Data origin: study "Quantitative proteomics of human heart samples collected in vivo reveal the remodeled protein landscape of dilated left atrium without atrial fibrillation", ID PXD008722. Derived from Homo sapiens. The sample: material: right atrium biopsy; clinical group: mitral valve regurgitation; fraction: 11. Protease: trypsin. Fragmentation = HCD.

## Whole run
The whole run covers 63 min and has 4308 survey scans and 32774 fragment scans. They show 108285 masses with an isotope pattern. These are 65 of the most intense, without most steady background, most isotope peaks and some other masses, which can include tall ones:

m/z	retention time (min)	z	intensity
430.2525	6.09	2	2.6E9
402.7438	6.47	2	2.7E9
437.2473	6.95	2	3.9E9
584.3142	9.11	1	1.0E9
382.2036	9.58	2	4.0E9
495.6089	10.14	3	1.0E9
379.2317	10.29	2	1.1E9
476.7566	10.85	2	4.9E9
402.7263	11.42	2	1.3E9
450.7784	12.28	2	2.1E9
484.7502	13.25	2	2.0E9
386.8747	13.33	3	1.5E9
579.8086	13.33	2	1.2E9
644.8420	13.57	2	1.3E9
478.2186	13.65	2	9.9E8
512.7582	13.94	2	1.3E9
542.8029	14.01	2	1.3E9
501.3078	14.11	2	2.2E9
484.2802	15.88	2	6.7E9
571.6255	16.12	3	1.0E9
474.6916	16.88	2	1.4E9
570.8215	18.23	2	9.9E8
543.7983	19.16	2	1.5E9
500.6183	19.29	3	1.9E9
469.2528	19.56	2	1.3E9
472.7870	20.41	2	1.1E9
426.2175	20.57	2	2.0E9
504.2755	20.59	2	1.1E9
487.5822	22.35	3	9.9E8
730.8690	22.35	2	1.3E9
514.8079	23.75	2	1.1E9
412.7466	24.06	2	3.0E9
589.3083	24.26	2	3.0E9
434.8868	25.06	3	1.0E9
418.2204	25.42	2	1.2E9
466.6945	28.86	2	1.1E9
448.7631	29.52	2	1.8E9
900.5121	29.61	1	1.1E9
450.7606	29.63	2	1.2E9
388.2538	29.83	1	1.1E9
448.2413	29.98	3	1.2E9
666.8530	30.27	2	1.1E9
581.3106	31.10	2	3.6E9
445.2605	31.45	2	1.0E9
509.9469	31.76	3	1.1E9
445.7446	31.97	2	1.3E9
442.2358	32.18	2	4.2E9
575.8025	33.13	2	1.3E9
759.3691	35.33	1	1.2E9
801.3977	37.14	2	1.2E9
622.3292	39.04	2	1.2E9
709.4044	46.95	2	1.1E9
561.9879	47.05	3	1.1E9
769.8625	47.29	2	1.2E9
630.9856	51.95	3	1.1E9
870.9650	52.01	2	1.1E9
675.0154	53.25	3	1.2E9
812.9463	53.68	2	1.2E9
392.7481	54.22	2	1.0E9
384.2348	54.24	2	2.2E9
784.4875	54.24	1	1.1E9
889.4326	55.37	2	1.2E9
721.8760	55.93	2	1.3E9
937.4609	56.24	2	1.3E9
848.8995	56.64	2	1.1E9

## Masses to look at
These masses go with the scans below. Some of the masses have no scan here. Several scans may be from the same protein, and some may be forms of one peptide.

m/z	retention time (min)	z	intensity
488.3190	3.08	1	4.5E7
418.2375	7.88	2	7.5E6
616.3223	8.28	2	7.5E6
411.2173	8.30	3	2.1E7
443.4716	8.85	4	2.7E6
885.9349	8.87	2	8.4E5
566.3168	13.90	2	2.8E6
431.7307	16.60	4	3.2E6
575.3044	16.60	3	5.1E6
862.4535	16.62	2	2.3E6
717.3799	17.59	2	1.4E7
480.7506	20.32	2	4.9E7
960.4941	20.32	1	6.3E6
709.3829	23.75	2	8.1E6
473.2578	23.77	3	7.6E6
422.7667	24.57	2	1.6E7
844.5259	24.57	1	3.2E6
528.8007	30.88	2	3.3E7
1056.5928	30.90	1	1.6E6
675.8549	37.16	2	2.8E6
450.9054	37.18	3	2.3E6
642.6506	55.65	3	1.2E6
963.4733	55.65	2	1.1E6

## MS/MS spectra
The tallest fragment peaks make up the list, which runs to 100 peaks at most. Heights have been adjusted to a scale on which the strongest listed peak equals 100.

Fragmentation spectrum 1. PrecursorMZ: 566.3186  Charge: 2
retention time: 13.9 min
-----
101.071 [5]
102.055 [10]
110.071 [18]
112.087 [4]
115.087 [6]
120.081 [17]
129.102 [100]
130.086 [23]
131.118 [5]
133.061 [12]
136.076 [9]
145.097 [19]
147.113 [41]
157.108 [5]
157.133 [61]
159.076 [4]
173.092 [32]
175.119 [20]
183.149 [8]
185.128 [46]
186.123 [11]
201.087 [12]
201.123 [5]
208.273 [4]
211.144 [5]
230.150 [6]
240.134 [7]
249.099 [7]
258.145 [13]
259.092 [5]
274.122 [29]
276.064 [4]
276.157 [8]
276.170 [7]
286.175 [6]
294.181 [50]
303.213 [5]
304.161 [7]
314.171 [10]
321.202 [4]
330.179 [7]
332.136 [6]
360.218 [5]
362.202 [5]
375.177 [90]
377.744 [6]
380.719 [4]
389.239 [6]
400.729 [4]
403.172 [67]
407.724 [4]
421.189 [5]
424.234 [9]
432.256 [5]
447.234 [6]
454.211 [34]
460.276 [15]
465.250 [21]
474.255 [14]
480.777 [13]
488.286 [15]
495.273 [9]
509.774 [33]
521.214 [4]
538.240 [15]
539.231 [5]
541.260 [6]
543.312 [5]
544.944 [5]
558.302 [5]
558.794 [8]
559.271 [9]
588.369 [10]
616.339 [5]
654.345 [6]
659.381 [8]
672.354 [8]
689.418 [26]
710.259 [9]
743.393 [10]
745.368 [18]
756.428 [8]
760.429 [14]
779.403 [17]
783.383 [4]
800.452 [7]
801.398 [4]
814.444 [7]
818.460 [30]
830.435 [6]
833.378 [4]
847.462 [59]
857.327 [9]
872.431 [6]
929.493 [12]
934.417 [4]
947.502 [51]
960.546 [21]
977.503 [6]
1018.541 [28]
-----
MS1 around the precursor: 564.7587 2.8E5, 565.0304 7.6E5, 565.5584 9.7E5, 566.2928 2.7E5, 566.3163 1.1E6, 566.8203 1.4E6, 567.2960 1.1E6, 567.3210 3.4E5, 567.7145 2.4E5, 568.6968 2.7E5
Ion assignments: 147.113 = y(1)+ | 276.157 = y(2)+ | 389.239 = y(3)+ | 460.276 = y(4)+ | 588.369 = y(5)+ | 689.418 = y(6)+ | 818.460 = y(7)+ | 947.502 = y(8)+ | 474.255 = y(8)++ | 1018.541 = y(9)+ | 509.774 = y(9)++ | 185.128 = b(2)+ | 314.171 = b(3)+ | 672.354 = b(6)+ | 743.393 = b(7)+ | 129.102 = y(1)-H2O+ | 130.086 = y(1)-NH3+ | 258.145 = y(2)-H2O+ | 800.452 = y(7)-H2O+ | 400.729 = y(7)-H2O++ | 929.493 = y(8)-H2O+ | 465.250 = y(8)-H2O++ | 654.345 = b(6)-H2O+ | 157.133 = a(2)+ | 286.175 = a(3)+ | 102.055 = immonium E
Peptide: LAEETKALEK (confident)

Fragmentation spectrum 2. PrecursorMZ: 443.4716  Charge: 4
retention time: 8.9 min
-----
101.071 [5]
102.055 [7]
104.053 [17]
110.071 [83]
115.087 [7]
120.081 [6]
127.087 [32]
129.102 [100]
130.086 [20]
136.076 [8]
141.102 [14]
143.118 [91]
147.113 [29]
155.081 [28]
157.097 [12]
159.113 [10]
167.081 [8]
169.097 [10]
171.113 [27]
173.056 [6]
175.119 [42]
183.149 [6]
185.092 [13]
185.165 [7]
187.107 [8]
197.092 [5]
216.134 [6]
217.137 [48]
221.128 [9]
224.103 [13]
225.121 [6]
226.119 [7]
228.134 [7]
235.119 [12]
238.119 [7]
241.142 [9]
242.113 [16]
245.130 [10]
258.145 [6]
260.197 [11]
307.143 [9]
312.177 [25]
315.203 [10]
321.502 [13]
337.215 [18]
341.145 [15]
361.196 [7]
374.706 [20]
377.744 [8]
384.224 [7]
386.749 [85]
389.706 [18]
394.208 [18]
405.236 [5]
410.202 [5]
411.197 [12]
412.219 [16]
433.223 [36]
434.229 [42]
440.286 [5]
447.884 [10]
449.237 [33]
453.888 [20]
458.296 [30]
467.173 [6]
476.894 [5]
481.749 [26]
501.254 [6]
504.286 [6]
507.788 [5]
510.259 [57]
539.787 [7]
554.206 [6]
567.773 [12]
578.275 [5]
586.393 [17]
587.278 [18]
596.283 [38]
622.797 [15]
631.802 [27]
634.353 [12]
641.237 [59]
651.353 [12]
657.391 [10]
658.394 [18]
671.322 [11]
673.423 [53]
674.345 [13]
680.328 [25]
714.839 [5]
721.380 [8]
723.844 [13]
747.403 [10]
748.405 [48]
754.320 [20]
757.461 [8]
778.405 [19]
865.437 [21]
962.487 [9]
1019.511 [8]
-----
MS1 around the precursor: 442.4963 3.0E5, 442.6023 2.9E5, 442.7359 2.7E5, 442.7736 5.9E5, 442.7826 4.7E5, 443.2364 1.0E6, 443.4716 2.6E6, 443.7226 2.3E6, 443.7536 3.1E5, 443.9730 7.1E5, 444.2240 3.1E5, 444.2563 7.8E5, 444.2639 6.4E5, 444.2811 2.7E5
Ion assignments: 175.119 = y(1)+ | 312.177 = y(2)+ | 449.237 = y(3)+ | 225.121 = y(3)++ | 634.353 = y(5)+ | 721.380 = y(6)+ | 361.196 = y(6)++ | 778.405 = y(7)+ | 389.706 = y(7)++ | 865.437 = y(8)+ | 433.223 = y(8)++ | 962.487 = y(9)+ | 481.749 = y(9)++ | 321.502 = y(9)+++ | 1019.511 = y(10)+ | 510.259 = y(10)++ | 567.773 = y(11)++ | 596.283 = y(12)++ | 631.802 = y(13)++ | 680.328 = y(14)++ | 453.888 = y(14)+++ | 723.844 = y(15)++ | 171.113 = b(2)+ | 228.134 = b(3)+ | 412.219 = b(5)+ | 501.254 = y(10)-H2O++ | 587.278 = y(12)-H2O++ | 622.797 = y(13)-H2O++ | 671.322 = y(14)-H2O++ | 714.839 = y(15)-H2O++ | 394.208 = b(5)-H2O+ | 143.118 = a(2)+ | 384.224 = a(5)+ | 127.087 = int. GP-CO | 141.102 = int. PA-CO | 155.081 = int. GP | 157.097 = int. PS-CO | 167.081 = int. PS-H2O | 169.097 = int. PA | 173.056 = int. GD | 185.092 = int. PS | 224.103 = int. GPS-H2O | 226.119 = int. PAG | 242.113 = int. GPS | 341.145 = int. PAGD | 410.202 = int. PSPAG | 110.071 = immonium H
Peptide: GLGPSPAGDGPSGSGKHHR (confident)

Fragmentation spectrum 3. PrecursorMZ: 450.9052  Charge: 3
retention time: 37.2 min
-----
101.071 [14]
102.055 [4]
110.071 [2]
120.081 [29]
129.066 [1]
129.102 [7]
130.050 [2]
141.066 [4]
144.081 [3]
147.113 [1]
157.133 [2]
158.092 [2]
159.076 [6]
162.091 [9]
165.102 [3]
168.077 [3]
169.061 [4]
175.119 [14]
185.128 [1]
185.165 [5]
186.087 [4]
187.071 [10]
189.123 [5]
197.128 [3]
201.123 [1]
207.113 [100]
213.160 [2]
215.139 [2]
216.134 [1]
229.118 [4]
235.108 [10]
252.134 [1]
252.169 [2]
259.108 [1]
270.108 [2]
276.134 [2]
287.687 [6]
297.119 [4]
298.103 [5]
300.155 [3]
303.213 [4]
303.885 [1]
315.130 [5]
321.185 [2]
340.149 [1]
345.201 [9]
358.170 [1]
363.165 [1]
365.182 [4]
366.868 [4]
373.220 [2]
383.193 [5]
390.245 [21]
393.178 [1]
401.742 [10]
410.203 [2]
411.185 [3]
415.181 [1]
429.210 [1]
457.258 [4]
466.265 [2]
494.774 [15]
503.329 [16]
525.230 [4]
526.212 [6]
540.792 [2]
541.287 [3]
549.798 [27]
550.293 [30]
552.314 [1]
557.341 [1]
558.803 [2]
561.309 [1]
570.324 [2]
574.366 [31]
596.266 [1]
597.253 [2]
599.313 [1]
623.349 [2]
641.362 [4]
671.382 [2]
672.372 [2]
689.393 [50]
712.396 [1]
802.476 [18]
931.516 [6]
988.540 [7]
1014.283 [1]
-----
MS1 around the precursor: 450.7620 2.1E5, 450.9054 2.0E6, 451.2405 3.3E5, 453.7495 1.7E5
Ion assignments: 175.119 = y(1)+ | 303.213 = y(2)+ | 390.245 = y(3)+ | 503.329 = y(4)+ | 252.169 = y(4)++ | 574.366 = y(5)+ | 287.687 = y(5)++ | 689.393 = y(6)+ | 345.201 = y(6)++ | 802.476 = y(7)+ | 401.742 = y(7)++ | 931.516 = y(8)+ | 466.265 = y(8)++ | 988.540 = y(9)+ | 494.774 = y(9)++ | 558.803 = y(10)++ | 235.108 = b(2)+ | 363.165 = b(3)+ | 158.092 = y(1)-NH3+ | 373.220 = y(3)-NH3+ | 557.341 = y(5)-NH3+ | 671.382 = y(6)-H2O+ | 672.372 = y(6)-NH3+ | 457.258 = y(8)-H2O++ | 549.798 = y(10)-H2O++ | 550.293 = y(10)-NH3++ | 207.113 = a(2)+ | 157.133 = int. AL-CO | 159.076 = int. GE-CO | 169.061 = int. GE-H2O | 185.128 = int. AL | 186.087 = int. QG | 187.071 = int. GE | 201.123 = int. LS | 216.134 = int. SK | 229.118 = int. ID | 276.134 = int. FQ | 297.119 = int. QGE-H2O | 300.155 = int. GEI | 315.130 = int. QGE | 415.181 = int. GEID | 101.071 = immonium Q | 102.055 = immonium E | 120.081 = immonium F
Peptide: SFQGEIDALSKR (confident)

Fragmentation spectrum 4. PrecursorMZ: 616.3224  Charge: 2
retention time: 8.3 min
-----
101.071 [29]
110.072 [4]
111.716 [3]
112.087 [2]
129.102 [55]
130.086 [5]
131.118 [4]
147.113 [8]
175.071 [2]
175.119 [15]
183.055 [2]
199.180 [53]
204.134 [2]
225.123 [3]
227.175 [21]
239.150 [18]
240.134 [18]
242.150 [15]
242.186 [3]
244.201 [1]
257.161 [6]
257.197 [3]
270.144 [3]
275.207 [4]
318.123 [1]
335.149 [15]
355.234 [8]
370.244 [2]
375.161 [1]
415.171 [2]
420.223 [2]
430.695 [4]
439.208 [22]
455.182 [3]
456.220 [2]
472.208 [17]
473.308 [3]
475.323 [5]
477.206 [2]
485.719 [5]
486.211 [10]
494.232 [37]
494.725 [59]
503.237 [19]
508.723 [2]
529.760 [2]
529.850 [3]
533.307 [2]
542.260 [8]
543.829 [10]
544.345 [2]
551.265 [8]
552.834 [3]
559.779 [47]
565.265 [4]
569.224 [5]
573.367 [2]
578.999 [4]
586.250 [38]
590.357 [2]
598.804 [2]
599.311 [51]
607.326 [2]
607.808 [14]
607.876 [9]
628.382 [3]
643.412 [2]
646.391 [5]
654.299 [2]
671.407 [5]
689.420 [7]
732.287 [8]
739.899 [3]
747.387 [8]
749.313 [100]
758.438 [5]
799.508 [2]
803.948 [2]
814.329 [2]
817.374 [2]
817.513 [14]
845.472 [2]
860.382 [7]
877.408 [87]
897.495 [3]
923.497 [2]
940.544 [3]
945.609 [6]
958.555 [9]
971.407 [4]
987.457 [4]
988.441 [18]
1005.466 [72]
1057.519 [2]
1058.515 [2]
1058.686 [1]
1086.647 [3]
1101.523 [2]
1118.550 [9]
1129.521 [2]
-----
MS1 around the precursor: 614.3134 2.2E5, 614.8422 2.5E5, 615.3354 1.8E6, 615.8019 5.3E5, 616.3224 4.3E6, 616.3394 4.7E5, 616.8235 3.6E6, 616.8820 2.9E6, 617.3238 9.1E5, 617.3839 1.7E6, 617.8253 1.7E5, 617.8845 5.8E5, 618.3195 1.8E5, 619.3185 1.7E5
Ion assignments: 175.119 = y(1)+ | 335.149 = y(2)+ | 472.208 = y(3)+ | 586.250 = y(4)+ | 749.313 = y(5)+ | 375.161 = y(5)++ | 877.408 = y(6)+ | 439.208 = y(6)++ | 1005.466 = y(7)+ | 503.237 = y(7)++ | 1118.550 = y(8)+ | 559.779 = y(8)++ | 227.175 = b(2)+ | 355.234 = b(3)+ | 646.391 = b(5)+ | 897.495 = b(7)+ | 1057.519 = b(8)+ | 318.123 = y(2)-NH3+ | 455.182 = y(3)-NH3+ | 569.224 = y(4)-NH3+ | 732.287 = y(5)-NH3+ | 860.382 = y(6)-NH3+ | 430.695 = y(6)-NH3++ | 988.441 = y(7)-NH3+ | 494.725 = y(7)-NH3++ | 1101.523 = y(8)-NH3+ | 551.265 = y(8)-NH3++ | 628.382 = b(5)-H2O+ | 199.180 = a(2)+ | 607.808 = precursor-NH3++ | 242.150 = int. LQ | 257.161 = int. QK | 370.244 = int. LQK | 415.171 = int. YNH | 420.223 = int. QKY | 533.307 = int. LQKY | 101.071 = immonium Q | 110.072 = immonium H | 112.087 = immonium R-NH3 | 1058.515 = b(8)+ isotope
Peptide: ILQKYNHC[+57.0215]R (confident)

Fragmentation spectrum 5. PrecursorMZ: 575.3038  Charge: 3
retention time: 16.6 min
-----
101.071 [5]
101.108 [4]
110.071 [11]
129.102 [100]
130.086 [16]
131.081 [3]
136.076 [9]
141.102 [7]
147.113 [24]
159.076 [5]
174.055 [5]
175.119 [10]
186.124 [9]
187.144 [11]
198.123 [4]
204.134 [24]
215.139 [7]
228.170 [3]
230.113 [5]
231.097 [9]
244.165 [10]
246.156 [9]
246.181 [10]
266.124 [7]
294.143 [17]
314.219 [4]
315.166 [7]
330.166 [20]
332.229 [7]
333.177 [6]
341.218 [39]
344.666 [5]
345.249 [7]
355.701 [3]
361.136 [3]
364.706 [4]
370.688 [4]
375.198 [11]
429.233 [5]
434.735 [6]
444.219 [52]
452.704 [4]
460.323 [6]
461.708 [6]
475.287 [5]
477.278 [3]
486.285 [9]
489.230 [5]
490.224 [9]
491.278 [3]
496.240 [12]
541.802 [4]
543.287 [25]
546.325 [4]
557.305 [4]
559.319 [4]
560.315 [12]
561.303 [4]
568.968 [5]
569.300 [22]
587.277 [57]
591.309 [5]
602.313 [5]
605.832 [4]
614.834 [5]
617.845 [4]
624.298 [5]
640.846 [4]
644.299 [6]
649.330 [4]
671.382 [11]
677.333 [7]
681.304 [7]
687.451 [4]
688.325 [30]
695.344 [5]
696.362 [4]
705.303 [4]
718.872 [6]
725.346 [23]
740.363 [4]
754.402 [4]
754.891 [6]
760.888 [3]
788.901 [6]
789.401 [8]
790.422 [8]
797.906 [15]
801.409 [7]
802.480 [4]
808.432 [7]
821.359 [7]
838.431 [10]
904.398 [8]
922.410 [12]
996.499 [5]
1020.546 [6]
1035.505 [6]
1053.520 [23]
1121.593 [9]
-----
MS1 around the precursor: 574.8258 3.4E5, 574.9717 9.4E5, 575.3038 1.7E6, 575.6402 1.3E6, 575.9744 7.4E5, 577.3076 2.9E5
Ion assignments: 147.113 = y(1)+ | 204.134 = y(2)+ | 333.177 = y(3)+ | 496.240 = y(4)+ | 624.298 = y(5)+ | 725.346 = y(6)+ | 838.431 = y(7)+ | 996.499 = y(9)+ | 1053.520 = y(10)+ | 591.309 = y(11)++ | 640.846 = y(12)++ | 444.219 = b(4)+ | 543.287 = b(5)+ | 671.382 = b(6)+ | 364.706 = b(7)++ | 614.834 = b(12)++ | 696.362 = b(13)++ | 760.888 = b(14)++ | 789.401 = b(15)++ | 129.102 = y(1)-H2O+ | 130.086 = y(1)-NH3+ | 186.124 = y(2)-H2O+ | 315.166 = y(3)-H2O+ | 1035.505 = y(10)-H2O+ | 355.701 = b(7)-H2O++ | 434.735 = b(9)-H2O++ | 491.278 = b(10)-H2O++ | 541.802 = b(11)-H2O++ | 605.832 = b(12)-H2O++ | 569.300 = precursor-H2O+++ | 101.071 = immonium Q | 101.108 = immonium K | 136.076 = immonium Y
Peptide: TRADVKGGTLTQYEGK (confident)

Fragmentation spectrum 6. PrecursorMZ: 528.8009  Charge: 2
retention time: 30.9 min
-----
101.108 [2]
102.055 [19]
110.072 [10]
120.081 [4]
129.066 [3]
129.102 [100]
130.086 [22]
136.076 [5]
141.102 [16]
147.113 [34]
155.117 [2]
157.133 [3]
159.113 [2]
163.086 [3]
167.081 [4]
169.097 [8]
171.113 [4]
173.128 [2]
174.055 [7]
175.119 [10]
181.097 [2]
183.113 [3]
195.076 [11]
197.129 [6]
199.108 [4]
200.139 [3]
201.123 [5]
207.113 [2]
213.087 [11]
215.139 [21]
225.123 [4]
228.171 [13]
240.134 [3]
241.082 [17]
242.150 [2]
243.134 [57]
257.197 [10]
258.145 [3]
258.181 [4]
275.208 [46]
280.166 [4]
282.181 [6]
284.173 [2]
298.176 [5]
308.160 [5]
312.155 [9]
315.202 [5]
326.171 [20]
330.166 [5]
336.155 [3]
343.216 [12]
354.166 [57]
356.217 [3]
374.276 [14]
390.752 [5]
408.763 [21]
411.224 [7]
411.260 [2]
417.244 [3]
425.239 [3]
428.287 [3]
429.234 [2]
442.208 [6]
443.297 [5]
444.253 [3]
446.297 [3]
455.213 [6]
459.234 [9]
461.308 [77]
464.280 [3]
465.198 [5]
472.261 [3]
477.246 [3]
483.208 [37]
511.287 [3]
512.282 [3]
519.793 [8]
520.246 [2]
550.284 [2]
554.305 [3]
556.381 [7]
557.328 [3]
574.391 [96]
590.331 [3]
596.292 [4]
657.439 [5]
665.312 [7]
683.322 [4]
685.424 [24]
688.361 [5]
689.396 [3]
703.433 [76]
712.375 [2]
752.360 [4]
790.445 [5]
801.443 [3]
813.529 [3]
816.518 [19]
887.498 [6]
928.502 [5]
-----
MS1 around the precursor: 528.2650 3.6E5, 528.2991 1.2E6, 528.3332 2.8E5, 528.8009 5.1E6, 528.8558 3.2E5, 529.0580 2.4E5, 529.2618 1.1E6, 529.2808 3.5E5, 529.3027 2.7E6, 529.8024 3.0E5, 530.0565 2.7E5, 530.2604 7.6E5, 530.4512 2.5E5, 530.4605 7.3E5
Ion assignments: 147.113 = y(1)+ | 275.208 = y(2)+ | 374.276 = y(3)+ | 461.308 = y(4)+ | 574.391 = y(5)+ | 703.433 = y(6)+ | 816.518 = y(7)+ | 408.763 = y(7)++ | 241.082 = b(2)+ | 354.166 = b(3)+ | 483.208 = b(4)+ | 596.292 = b(5)+ | 683.322 = b(6)+ | 129.102 = y(1)-H2O+ | 130.086 = y(1)-NH3+ | 257.197 = y(2)-H2O+ | 258.181 = y(2)-NH3+ | 443.297 = y(4)-H2O+ | 556.381 = y(5)-H2O+ | 685.424 = y(6)-H2O+ | 343.216 = y(6)-H2O++ | 464.280 = y(8)-H2O++ | 336.155 = b(3)-H2O+ | 465.198 = b(4)-H2O+ | 665.312 = b(6)-H2O+ | 213.087 = a(2)+ | 326.171 = a(3)+ | 455.213 = a(4)+ | 519.793 = precursor-H2O++ | 173.128 = int. LS-CO | 183.113 = int. LS-H2O | 201.123 = int. LS | 215.139 = int. EL-CO | 225.123 = int. EL-H2O | 228.171 = int. VK | 243.134 = int. EL | 312.155 = int. ELS-H2O | 315.202 = int. SVK | 330.166 = int. ELS | 356.217 = int. LEL | 428.287 = int. LSVK | 429.234 = int. ELSV | 101.108 = immonium K | 102.055 = immonium E
Peptide: [-17.0265]-QELELSVKK (confident)

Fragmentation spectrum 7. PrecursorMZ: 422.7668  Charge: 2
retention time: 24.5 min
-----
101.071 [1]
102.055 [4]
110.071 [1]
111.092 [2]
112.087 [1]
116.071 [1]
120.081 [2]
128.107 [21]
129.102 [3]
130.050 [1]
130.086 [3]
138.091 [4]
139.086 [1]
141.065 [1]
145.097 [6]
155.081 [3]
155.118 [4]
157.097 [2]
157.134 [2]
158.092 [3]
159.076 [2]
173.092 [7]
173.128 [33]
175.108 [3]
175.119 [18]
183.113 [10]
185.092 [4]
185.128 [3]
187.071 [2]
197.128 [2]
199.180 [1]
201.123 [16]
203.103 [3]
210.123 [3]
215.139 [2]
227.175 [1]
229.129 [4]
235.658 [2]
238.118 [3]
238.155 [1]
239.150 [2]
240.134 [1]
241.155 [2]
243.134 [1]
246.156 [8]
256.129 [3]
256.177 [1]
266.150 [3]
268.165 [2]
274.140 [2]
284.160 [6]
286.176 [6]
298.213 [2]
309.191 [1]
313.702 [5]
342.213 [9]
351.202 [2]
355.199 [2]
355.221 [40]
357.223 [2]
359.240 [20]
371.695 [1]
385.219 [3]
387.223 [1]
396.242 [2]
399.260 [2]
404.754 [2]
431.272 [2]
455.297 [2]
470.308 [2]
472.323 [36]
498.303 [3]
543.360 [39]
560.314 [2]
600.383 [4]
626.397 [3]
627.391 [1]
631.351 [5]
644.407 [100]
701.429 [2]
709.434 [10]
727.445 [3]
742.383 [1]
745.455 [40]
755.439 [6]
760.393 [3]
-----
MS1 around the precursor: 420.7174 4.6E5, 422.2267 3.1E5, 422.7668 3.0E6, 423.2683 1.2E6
Ion assignments: 175.119 = y(1)+ | 246.156 = y(2)+ | 359.240 = y(3)+ | 472.323 = y(4)+ | 543.360 = y(5)+ | 644.407 = y(6)+ | 745.455 = y(7)+ | 201.123 = b(2)+ | 158.092 = y(1)-NH3+ | 229.129 = y(2)-NH3+ | 342.213 = y(3)-NH3+ | 455.297 = y(4)-NH3+ | 626.397 = y(6)-H2O+ | 313.702 = y(6)-H2O++ | 727.445 = y(7)-H2O+ | 183.113 = b(2)-H2O+ | 284.160 = b(3)-H2O+ | 355.199 = b(4)-H2O+ | 173.128 = a(2)+ | 145.097 = int. TA-CO | 155.081 = int. TA-H2O | 157.134 = int. AL-CO | 173.092 = int. TA | 175.108 = int. TT-CO | 185.092 = int. TT-H2O | 185.128 = int. AL | 199.180 = int. LL-CO | 203.103 = int. TT | 227.175 = int. LL | 256.129 = int. TTA-H2O | 268.165 = int. TAL-H2O | 274.140 = int. TTA | 286.176 = int. TAL | 298.213 = int. ALL | 387.223 = int. TTAL | 399.260 = int. TALL | 112.087 = immonium R-NH3
Peptide: VTTALLAR (confident)

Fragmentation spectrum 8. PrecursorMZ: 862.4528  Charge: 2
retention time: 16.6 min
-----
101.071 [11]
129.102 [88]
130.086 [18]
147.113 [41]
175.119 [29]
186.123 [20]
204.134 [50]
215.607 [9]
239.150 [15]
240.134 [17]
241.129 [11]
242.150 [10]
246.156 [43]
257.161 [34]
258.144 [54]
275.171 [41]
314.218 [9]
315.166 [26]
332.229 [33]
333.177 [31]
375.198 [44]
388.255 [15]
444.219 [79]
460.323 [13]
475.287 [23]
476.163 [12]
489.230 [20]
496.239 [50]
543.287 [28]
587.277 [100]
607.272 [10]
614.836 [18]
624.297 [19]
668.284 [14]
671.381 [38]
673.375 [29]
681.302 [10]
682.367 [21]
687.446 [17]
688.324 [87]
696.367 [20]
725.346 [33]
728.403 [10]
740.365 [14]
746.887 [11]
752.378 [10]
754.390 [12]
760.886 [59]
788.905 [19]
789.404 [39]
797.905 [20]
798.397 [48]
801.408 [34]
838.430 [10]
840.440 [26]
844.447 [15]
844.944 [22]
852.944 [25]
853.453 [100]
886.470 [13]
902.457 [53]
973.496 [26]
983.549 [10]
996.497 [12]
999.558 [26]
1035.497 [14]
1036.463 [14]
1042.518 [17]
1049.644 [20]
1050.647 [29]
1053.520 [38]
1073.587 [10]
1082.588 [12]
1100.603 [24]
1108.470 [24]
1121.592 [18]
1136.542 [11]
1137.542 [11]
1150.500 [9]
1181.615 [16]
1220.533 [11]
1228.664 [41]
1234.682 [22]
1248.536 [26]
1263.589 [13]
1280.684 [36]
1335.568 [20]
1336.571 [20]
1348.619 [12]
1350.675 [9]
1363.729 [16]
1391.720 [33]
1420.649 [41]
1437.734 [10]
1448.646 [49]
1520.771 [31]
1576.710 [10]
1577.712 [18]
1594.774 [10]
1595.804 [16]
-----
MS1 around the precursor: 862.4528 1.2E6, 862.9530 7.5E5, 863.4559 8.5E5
The same neutral mass as scan 5, at another charge and at about the same time. Recurring here: that scan's y(2)+, y(3)+, y(4)+, y(5)+, y(6)+, y(7)+, y(9)+ and y(10)+.
Ion assignments: 147.113 = y(1)+ | 204.134 = y(2)+ | 333.177 = y(3)+ | 496.239 = y(4)+ | 624.297 = y(5)+ | 725.346 = y(6)+ | 838.430 = y(7)+ | 996.497 = y(9)+ | 1053.520 = y(10)+ | 1181.615 = y(11)+ | 1280.684 = y(12)+ | 444.219 = b(4)+ | 543.287 = b(5)+ | 671.381 = b(6)+ | 728.403 = b(7)+ | 886.470 = b(9)+ | 999.558 = b(10)+ | 1100.603 = b(11)+ | 1228.664 = b(12)+ | 614.836 = b(12)++ | 1391.720 = b(13)+ | 696.367 = b(13)++ | 1520.771 = b(14)+ | 760.886 = b(14)++ | 789.404 = b(15)++ | 129.102 = y(1)-H2O+ | 130.086 = y(1)-NH3+ | 186.123 = y(2)-H2O+ | 315.166 = y(3)-H2O+ | 607.272 = y(5)-NH3+ | 241.129 = b(2)-NH3+ | 1082.588 = b(11)-H2O+ | 752.378 = b(14)-NH3++ | 1363.729 = a(13)+ | 853.453 = precursor-H2O++ | 101.071 = immonium Q
Peptide: TRADVKGGTLTQYEGK (confident)

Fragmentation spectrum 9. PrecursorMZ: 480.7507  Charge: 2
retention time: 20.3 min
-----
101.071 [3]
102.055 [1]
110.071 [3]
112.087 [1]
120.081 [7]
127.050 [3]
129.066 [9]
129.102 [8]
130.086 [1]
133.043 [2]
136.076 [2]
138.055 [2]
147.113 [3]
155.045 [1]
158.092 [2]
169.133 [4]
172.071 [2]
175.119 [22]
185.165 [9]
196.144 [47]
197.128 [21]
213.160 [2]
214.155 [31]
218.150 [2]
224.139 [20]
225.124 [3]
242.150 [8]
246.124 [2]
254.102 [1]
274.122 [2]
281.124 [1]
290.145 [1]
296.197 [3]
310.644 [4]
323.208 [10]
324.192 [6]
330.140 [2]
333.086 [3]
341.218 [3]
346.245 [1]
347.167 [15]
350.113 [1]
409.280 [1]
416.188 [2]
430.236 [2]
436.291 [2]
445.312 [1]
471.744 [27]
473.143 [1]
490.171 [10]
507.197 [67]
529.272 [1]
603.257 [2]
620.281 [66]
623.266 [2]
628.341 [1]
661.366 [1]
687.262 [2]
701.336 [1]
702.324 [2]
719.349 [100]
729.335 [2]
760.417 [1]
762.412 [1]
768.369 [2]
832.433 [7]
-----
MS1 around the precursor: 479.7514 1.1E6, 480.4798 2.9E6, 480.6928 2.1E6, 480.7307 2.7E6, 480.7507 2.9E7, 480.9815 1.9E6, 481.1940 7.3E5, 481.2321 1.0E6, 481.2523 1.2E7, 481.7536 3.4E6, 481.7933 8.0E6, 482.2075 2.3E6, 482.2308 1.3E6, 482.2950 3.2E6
Ion assignments: 175.119 = y(1)+ | 290.145 = y(2)+ | 347.167 = y(3)+ | 507.197 = y(4)+ | 254.102 = y(4)++ | 620.281 = y(5)+ | 310.644 = y(5)++ | 719.349 = y(6)+ | 832.433 = y(7)+ | 242.150 = b(2)+ | 341.218 = b(3)+ | 158.092 = y(1)-NH3+ | 330.140 = y(3)-NH3+ | 490.171 = y(4)-NH3+ | 603.257 = y(5)-NH3+ | 701.336 = y(6)-H2O+ | 702.324 = y(6)-NH3+ | 224.139 = b(2)-H2O+ | 225.124 = b(2)-NH3+ | 323.208 = b(3)-H2O+ | 324.192 = b(3)-NH3+ | 436.291 = b(4)-H2O+ | 768.369 = b(7)-H2O+ | 101.071 = a(1)+ | 214.155 = a(2)+ | 471.744 = precursor-H2O++ | 185.165 = int. IV-CO | 213.160 = int. IV | 274.122 = int. IC[+57.0215] | 333.086 = int. C[+57.0215]GD | 112.087 = immonium R-NH3 | 133.043 = immonium C(cam)
Peptide: QIVIC[+57.0215]GDR (confident)

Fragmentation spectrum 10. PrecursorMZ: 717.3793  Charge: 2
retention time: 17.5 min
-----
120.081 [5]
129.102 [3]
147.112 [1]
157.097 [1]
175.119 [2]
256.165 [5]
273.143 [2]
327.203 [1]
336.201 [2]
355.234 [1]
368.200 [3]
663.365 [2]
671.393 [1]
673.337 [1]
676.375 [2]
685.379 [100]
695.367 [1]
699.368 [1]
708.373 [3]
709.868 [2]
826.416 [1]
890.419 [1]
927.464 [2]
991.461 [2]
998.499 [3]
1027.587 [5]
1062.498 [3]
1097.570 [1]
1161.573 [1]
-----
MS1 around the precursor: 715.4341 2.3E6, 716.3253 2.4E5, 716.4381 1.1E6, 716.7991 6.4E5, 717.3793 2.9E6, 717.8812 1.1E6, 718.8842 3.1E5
Ion assignments: 175.119 = y(1)+ | 157.097 = b(2)+ | 256.165 = b(3)+ | 355.234 = b(4)+ | 699.368 = b(8)+ | 671.393 = y(6)-CH4SO+ | 890.419 = y(8)-NH3+ | 991.461 = y(9)-NH3+ | 1062.498 = y(10)-NH3+ | 1161.573 = y(11)-NH3+ | 129.102 = a(2)+ | 685.379 = precursor-CH4SO++ | 708.373 = precursor-H2O++
Peptide: GVVVATGDRTVM[+15.9949]GR (fairly confident)

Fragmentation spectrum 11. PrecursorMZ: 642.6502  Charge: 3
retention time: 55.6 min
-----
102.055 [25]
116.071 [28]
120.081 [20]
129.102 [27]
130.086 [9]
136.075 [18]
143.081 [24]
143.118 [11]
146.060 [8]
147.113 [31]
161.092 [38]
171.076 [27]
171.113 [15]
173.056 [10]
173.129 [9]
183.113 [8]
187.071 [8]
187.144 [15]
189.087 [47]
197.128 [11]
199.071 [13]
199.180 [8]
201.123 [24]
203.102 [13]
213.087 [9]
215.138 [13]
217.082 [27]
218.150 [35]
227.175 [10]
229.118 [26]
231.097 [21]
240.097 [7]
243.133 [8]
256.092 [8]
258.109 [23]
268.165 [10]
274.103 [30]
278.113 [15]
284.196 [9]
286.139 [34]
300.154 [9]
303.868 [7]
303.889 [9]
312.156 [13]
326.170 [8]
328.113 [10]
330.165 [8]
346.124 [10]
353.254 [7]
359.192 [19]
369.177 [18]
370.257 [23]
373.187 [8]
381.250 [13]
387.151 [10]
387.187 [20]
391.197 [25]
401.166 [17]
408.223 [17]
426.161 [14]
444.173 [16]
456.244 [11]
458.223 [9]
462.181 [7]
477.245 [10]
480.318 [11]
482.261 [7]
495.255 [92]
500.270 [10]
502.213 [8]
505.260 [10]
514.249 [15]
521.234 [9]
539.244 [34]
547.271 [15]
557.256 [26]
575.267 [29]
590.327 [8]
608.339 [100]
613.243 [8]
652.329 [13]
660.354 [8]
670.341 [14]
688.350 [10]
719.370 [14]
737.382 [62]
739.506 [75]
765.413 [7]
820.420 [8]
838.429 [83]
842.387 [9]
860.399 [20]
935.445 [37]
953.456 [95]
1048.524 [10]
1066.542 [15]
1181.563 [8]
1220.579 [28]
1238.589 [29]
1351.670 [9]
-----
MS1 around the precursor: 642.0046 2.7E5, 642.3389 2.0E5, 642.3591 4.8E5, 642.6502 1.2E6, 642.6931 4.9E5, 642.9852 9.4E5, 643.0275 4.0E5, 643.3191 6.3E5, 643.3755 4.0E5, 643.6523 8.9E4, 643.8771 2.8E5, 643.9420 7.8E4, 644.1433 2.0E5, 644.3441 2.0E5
Ion assignments: 147.113 = y(1)+ | 218.150 = y(2)+ | 408.223 = y(3)+ | 495.255 = y(4)+ | 608.339 = y(5)+ | 737.382 = y(6)+ | 838.429 = y(7)+ | 953.456 = y(8)+ | 1066.542 = y(9)+ | 1181.563 = y(10)+ | 1238.589 = y(11)+ | 1351.670 = y(12)+ | 189.087 = b(2)+ | 462.181 = b(5)+ | 575.267 = b(6)+ | 688.350 = b(7)+ | 860.399 = b(9)+ | 129.102 = y(1)-H2O+ | 130.086 = y(1)-NH3+ | 201.123 = y(2)-NH3+ | 391.197 = y(3)-NH3+ | 477.245 = y(4)-H2O+ | 590.327 = y(5)-H2O+ | 719.370 = y(6)-H2O+ | 820.420 = y(7)-H2O+ | 935.445 = y(8)-H2O+ | 1048.524 = y(9)-H2O+ | 1220.579 = y(11)-H2O+ | 171.076 = b(2)-H2O+ | 258.109 = b(3)-H2O+ | 387.151 = b(4)-H2O+ | 444.173 = b(5)-H2O+ | 557.256 = b(6)-H2O+ | 670.341 = b(7)-H2O+ | 842.387 = b(9)-H2O+ | 161.092 = a(2)+ | 547.271 = a(6)+ | 660.354 = a(7)+ | 143.118 = int. GL-CO | 171.113 = int. GL | 173.056 = int. GD | 187.071 = int. EG | 199.071 = int. SE-H2O | 199.180 = int. LL-CO | 203.102 = int. TE-CO | 213.087 = int. TE-H2O | 215.138 = int. EI-CO | 217.082 = int. SE | 227.175 = int. LL | 229.118 = int. DL | 231.097 = int. TE | 243.133 = int. EI | 256.092 = int. SEG-H2O | 274.103 = int. SEG | 278.113 = int. SW[+3.9949] | 284.196 = int. GLL | 286.139 = int. LGD | 300.154 = int. EGL | 312.156 = int. LDT-H2O | 328.113 = int. DTE-H2O | 330.165 = int. LDT | 346.124 = int. DTE | 387.187 = int. SEGL | 401.166 = int. GDLD | 102.055 = immonium E
Peptide: STSEGLLGDLDTEISW[+3.9949]AK (fairly confident)

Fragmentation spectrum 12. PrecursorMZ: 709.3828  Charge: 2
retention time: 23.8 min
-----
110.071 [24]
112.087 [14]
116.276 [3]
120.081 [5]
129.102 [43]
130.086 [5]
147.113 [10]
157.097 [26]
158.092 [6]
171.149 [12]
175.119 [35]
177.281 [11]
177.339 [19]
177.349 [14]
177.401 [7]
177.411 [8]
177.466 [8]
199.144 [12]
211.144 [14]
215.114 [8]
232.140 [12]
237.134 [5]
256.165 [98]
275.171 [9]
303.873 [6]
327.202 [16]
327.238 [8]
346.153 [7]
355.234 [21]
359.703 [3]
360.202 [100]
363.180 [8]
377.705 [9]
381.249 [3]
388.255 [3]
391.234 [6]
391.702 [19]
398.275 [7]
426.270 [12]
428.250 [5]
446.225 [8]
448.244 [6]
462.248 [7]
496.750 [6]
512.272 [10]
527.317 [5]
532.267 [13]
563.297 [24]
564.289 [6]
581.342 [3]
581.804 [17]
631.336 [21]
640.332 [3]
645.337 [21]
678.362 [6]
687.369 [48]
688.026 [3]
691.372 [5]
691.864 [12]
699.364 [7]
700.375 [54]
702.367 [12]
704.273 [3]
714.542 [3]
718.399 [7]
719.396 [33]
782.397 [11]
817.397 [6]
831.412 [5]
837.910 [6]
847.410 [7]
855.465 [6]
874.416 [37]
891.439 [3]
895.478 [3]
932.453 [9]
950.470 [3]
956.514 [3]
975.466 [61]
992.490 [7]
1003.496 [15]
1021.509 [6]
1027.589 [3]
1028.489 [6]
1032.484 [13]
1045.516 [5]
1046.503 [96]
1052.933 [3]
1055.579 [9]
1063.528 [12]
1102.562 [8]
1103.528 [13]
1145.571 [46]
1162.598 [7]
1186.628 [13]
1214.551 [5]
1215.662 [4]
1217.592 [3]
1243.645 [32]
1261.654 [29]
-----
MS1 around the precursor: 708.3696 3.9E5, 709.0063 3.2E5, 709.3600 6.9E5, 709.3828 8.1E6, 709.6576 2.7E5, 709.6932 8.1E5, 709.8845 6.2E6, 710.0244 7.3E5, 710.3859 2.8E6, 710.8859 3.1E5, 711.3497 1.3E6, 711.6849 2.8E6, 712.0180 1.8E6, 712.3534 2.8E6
Against scan 10, this peptide measures about 15.99 Da lighter. The peaks in common include that scan's b(2)+, b(3)+, b(4)+, b(8)+ and y(1)+.
Ion assignments: 175.119 = y(1)+ | 232.140 = y(2)+ | 363.180 = y(3)+ | 462.248 = y(4)+ | 563.297 = y(5)+ | 719.396 = y(6)+ | 891.439 = y(8)+ | 446.225 = y(8)++ | 992.490 = y(9)+ | 496.750 = y(9)++ | 1063.528 = y(10)+ | 532.267 = y(10)++ | 1162.598 = y(11)+ | 581.804 = y(11)++ | 1261.654 = y(12)+ | 631.336 = y(12)++ | 157.097 = b(2)+ | 256.165 = b(3)+ | 355.234 = b(4)+ | 426.270 = b(5)+ | 527.317 = b(6)+ | 699.364 = b(8)+ | 855.465 = b(9)+ | 956.514 = b(10)+ | 1055.579 = b(11)+ | 1186.628 = b(12)+ | 1243.645 = b(13)+ | 158.092 = y(1)-NH3+ | 215.114 = y(2)-NH3+ | 346.153 = y(3)-NH3+ | 702.367 = y(6)-NH3+ | 817.397 = y(7)-NH3+ | 874.416 = y(8)-NH3+ | 975.466 = y(9)-NH3+ | 1045.516 = y(10)-H2O+ | 1046.503 = y(10)-NH3+ | 1145.571 = y(11)-NH3+ | 129.102 = a(2)+ | 327.238 = a(4)+ | 398.275 = a(5)+ | 1027.589 = a(11)+ | 700.375 = precursor-H2O++ | 171.149 = int. VV-CO | 199.144 = int. VV | 112.087 = immonium R-NH3
Peptide: GVVVATGDRTVMGR (confident)

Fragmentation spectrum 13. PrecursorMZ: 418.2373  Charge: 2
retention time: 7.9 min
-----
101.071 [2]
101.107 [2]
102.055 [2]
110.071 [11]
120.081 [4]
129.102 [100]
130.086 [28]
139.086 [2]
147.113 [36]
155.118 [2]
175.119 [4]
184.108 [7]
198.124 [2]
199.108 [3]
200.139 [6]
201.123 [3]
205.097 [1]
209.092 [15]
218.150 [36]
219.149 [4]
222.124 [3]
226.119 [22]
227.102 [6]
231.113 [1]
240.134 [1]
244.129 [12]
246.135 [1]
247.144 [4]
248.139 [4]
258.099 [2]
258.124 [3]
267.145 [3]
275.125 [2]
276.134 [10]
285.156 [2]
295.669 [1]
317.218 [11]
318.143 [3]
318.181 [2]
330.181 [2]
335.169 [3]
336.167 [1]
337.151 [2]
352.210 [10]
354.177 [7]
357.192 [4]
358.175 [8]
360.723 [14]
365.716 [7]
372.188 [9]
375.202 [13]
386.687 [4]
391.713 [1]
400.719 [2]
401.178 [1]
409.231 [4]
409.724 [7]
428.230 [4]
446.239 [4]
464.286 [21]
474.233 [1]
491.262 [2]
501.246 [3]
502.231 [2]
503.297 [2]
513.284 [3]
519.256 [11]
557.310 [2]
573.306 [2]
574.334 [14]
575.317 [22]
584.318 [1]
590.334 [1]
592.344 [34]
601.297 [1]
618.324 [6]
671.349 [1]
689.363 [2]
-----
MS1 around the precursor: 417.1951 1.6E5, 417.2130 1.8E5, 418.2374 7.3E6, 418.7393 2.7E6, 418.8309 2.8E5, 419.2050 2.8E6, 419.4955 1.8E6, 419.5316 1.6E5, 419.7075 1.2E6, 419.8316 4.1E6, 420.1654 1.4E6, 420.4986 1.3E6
Ion assignments: 147.113 = y(1)+ | 218.150 = y(2)+ | 317.218 = y(3)+ | 464.286 = y(4)+ | 592.344 = y(5)+ | 360.723 = y(6)++ | 244.129 = b(2)+ | 372.188 = b(3)+ | 519.256 = b(4)+ | 618.324 = b(5)+ | 689.363 = b(6)+ | 129.102 = y(1)-H2O+ | 130.086 = y(1)-NH3+ | 200.139 = y(2)-H2O+ | 201.123 = y(2)-NH3+ | 575.317 = y(5)-NH3+ | 352.210 = y(6)-NH3++ | 226.119 = b(2)-H2O+ | 227.102 = b(2)-NH3+ | 354.177 = b(3)-H2O+ | 501.246 = b(4)-H2O+ | 502.231 = b(4)-NH3+ | 601.297 = b(5)-NH3+ | 671.349 = b(6)-H2O+ | 491.262 = a(4)+ | 409.231 = precursor-H2O++ | 409.724 = precursor-NH3++ | 219.149 = int. FV-CO | 247.144 = int. FV | 248.139 = int. QF-CO | 276.134 = int. QF | 318.181 = int. FVA | 375.202 = int. QFV | 446.239 = int. QFVA | 503.297 = int. KQFV | 101.071 = immonium Q | 101.107 = immonium K | 120.081 = immonium F
Peptide: DKQFVAK (confident)

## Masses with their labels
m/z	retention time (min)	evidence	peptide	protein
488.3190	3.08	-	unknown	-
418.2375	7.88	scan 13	DKQFVAK	SND1
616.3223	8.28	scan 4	ILQKYNHC[+57.0215]R	UGP2
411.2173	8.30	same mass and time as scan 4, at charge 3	ILQKYNHC[+57.0215]R	UGP2
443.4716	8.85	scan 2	GLGPSPAGDGPSGSGKHHR	BAD
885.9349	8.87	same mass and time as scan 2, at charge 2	GLGPSPAGDGPSGSGKHHR	BAD
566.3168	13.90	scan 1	LAEETKALEK	UTRN
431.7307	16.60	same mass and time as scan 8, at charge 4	TRADVKGGTLTQYEGK	UGP2
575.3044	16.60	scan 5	TRADVKGGTLTQYEGK	UGP2
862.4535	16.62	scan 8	TRADVKGGTLTQYEGK	UGP2
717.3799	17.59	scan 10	GVVVATGDRTVM[+15.9949]GR	ATP1A3
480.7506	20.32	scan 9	QIVIC[+57.0215]GDR	SPATA20
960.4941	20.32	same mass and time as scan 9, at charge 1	QIVIC[+57.0215]GDR	SPATA20
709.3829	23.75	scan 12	GVVVATGDRTVMGR	ATP1A3
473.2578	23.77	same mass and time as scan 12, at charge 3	GVVVATGDRTVMGR	ATP1A3
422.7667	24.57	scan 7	VTTALLAR	SPATA20
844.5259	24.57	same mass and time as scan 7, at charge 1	VTTALLAR	SPATA20
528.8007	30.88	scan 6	[-17.0265]-QELELSVKK	UGP2
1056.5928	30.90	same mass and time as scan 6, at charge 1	[-17.0265]-QELELSVKK	UGP2
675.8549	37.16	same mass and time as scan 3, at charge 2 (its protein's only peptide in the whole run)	SFQGEIDALSKR	CUX1 (rests on one peptide)
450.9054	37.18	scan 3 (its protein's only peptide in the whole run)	SFQGEIDALSKR	CUX1 (rests on one peptide)
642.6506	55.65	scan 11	STSEGLLGDLDTEISW[+3.9949]AK	UTRN
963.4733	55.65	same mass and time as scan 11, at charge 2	STSEGLLGDLDTEISW[+3.9949]AK	UTRN

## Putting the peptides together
- Scans 1 and 11: 2 peptides of Utrophin (UTRN, P46939). These scans cover residues 967-976 and 1571-1588 of its 3433 residues.
- Scans 4, 5, 6 and 8: 3 peptides of UTP--glucose-1-phosphate uridylyltransferase (UGP2, Q16851). These scans cover residues 26-34, 174-182 and 286-301 of its 508 residues.
- Scans 7 and 9: 2 peptides of Spermatogenesis-associated protein 20 (SPATA20, Q8TB22). These scans cover residues 219-226 and 703-710 of its 786 residues.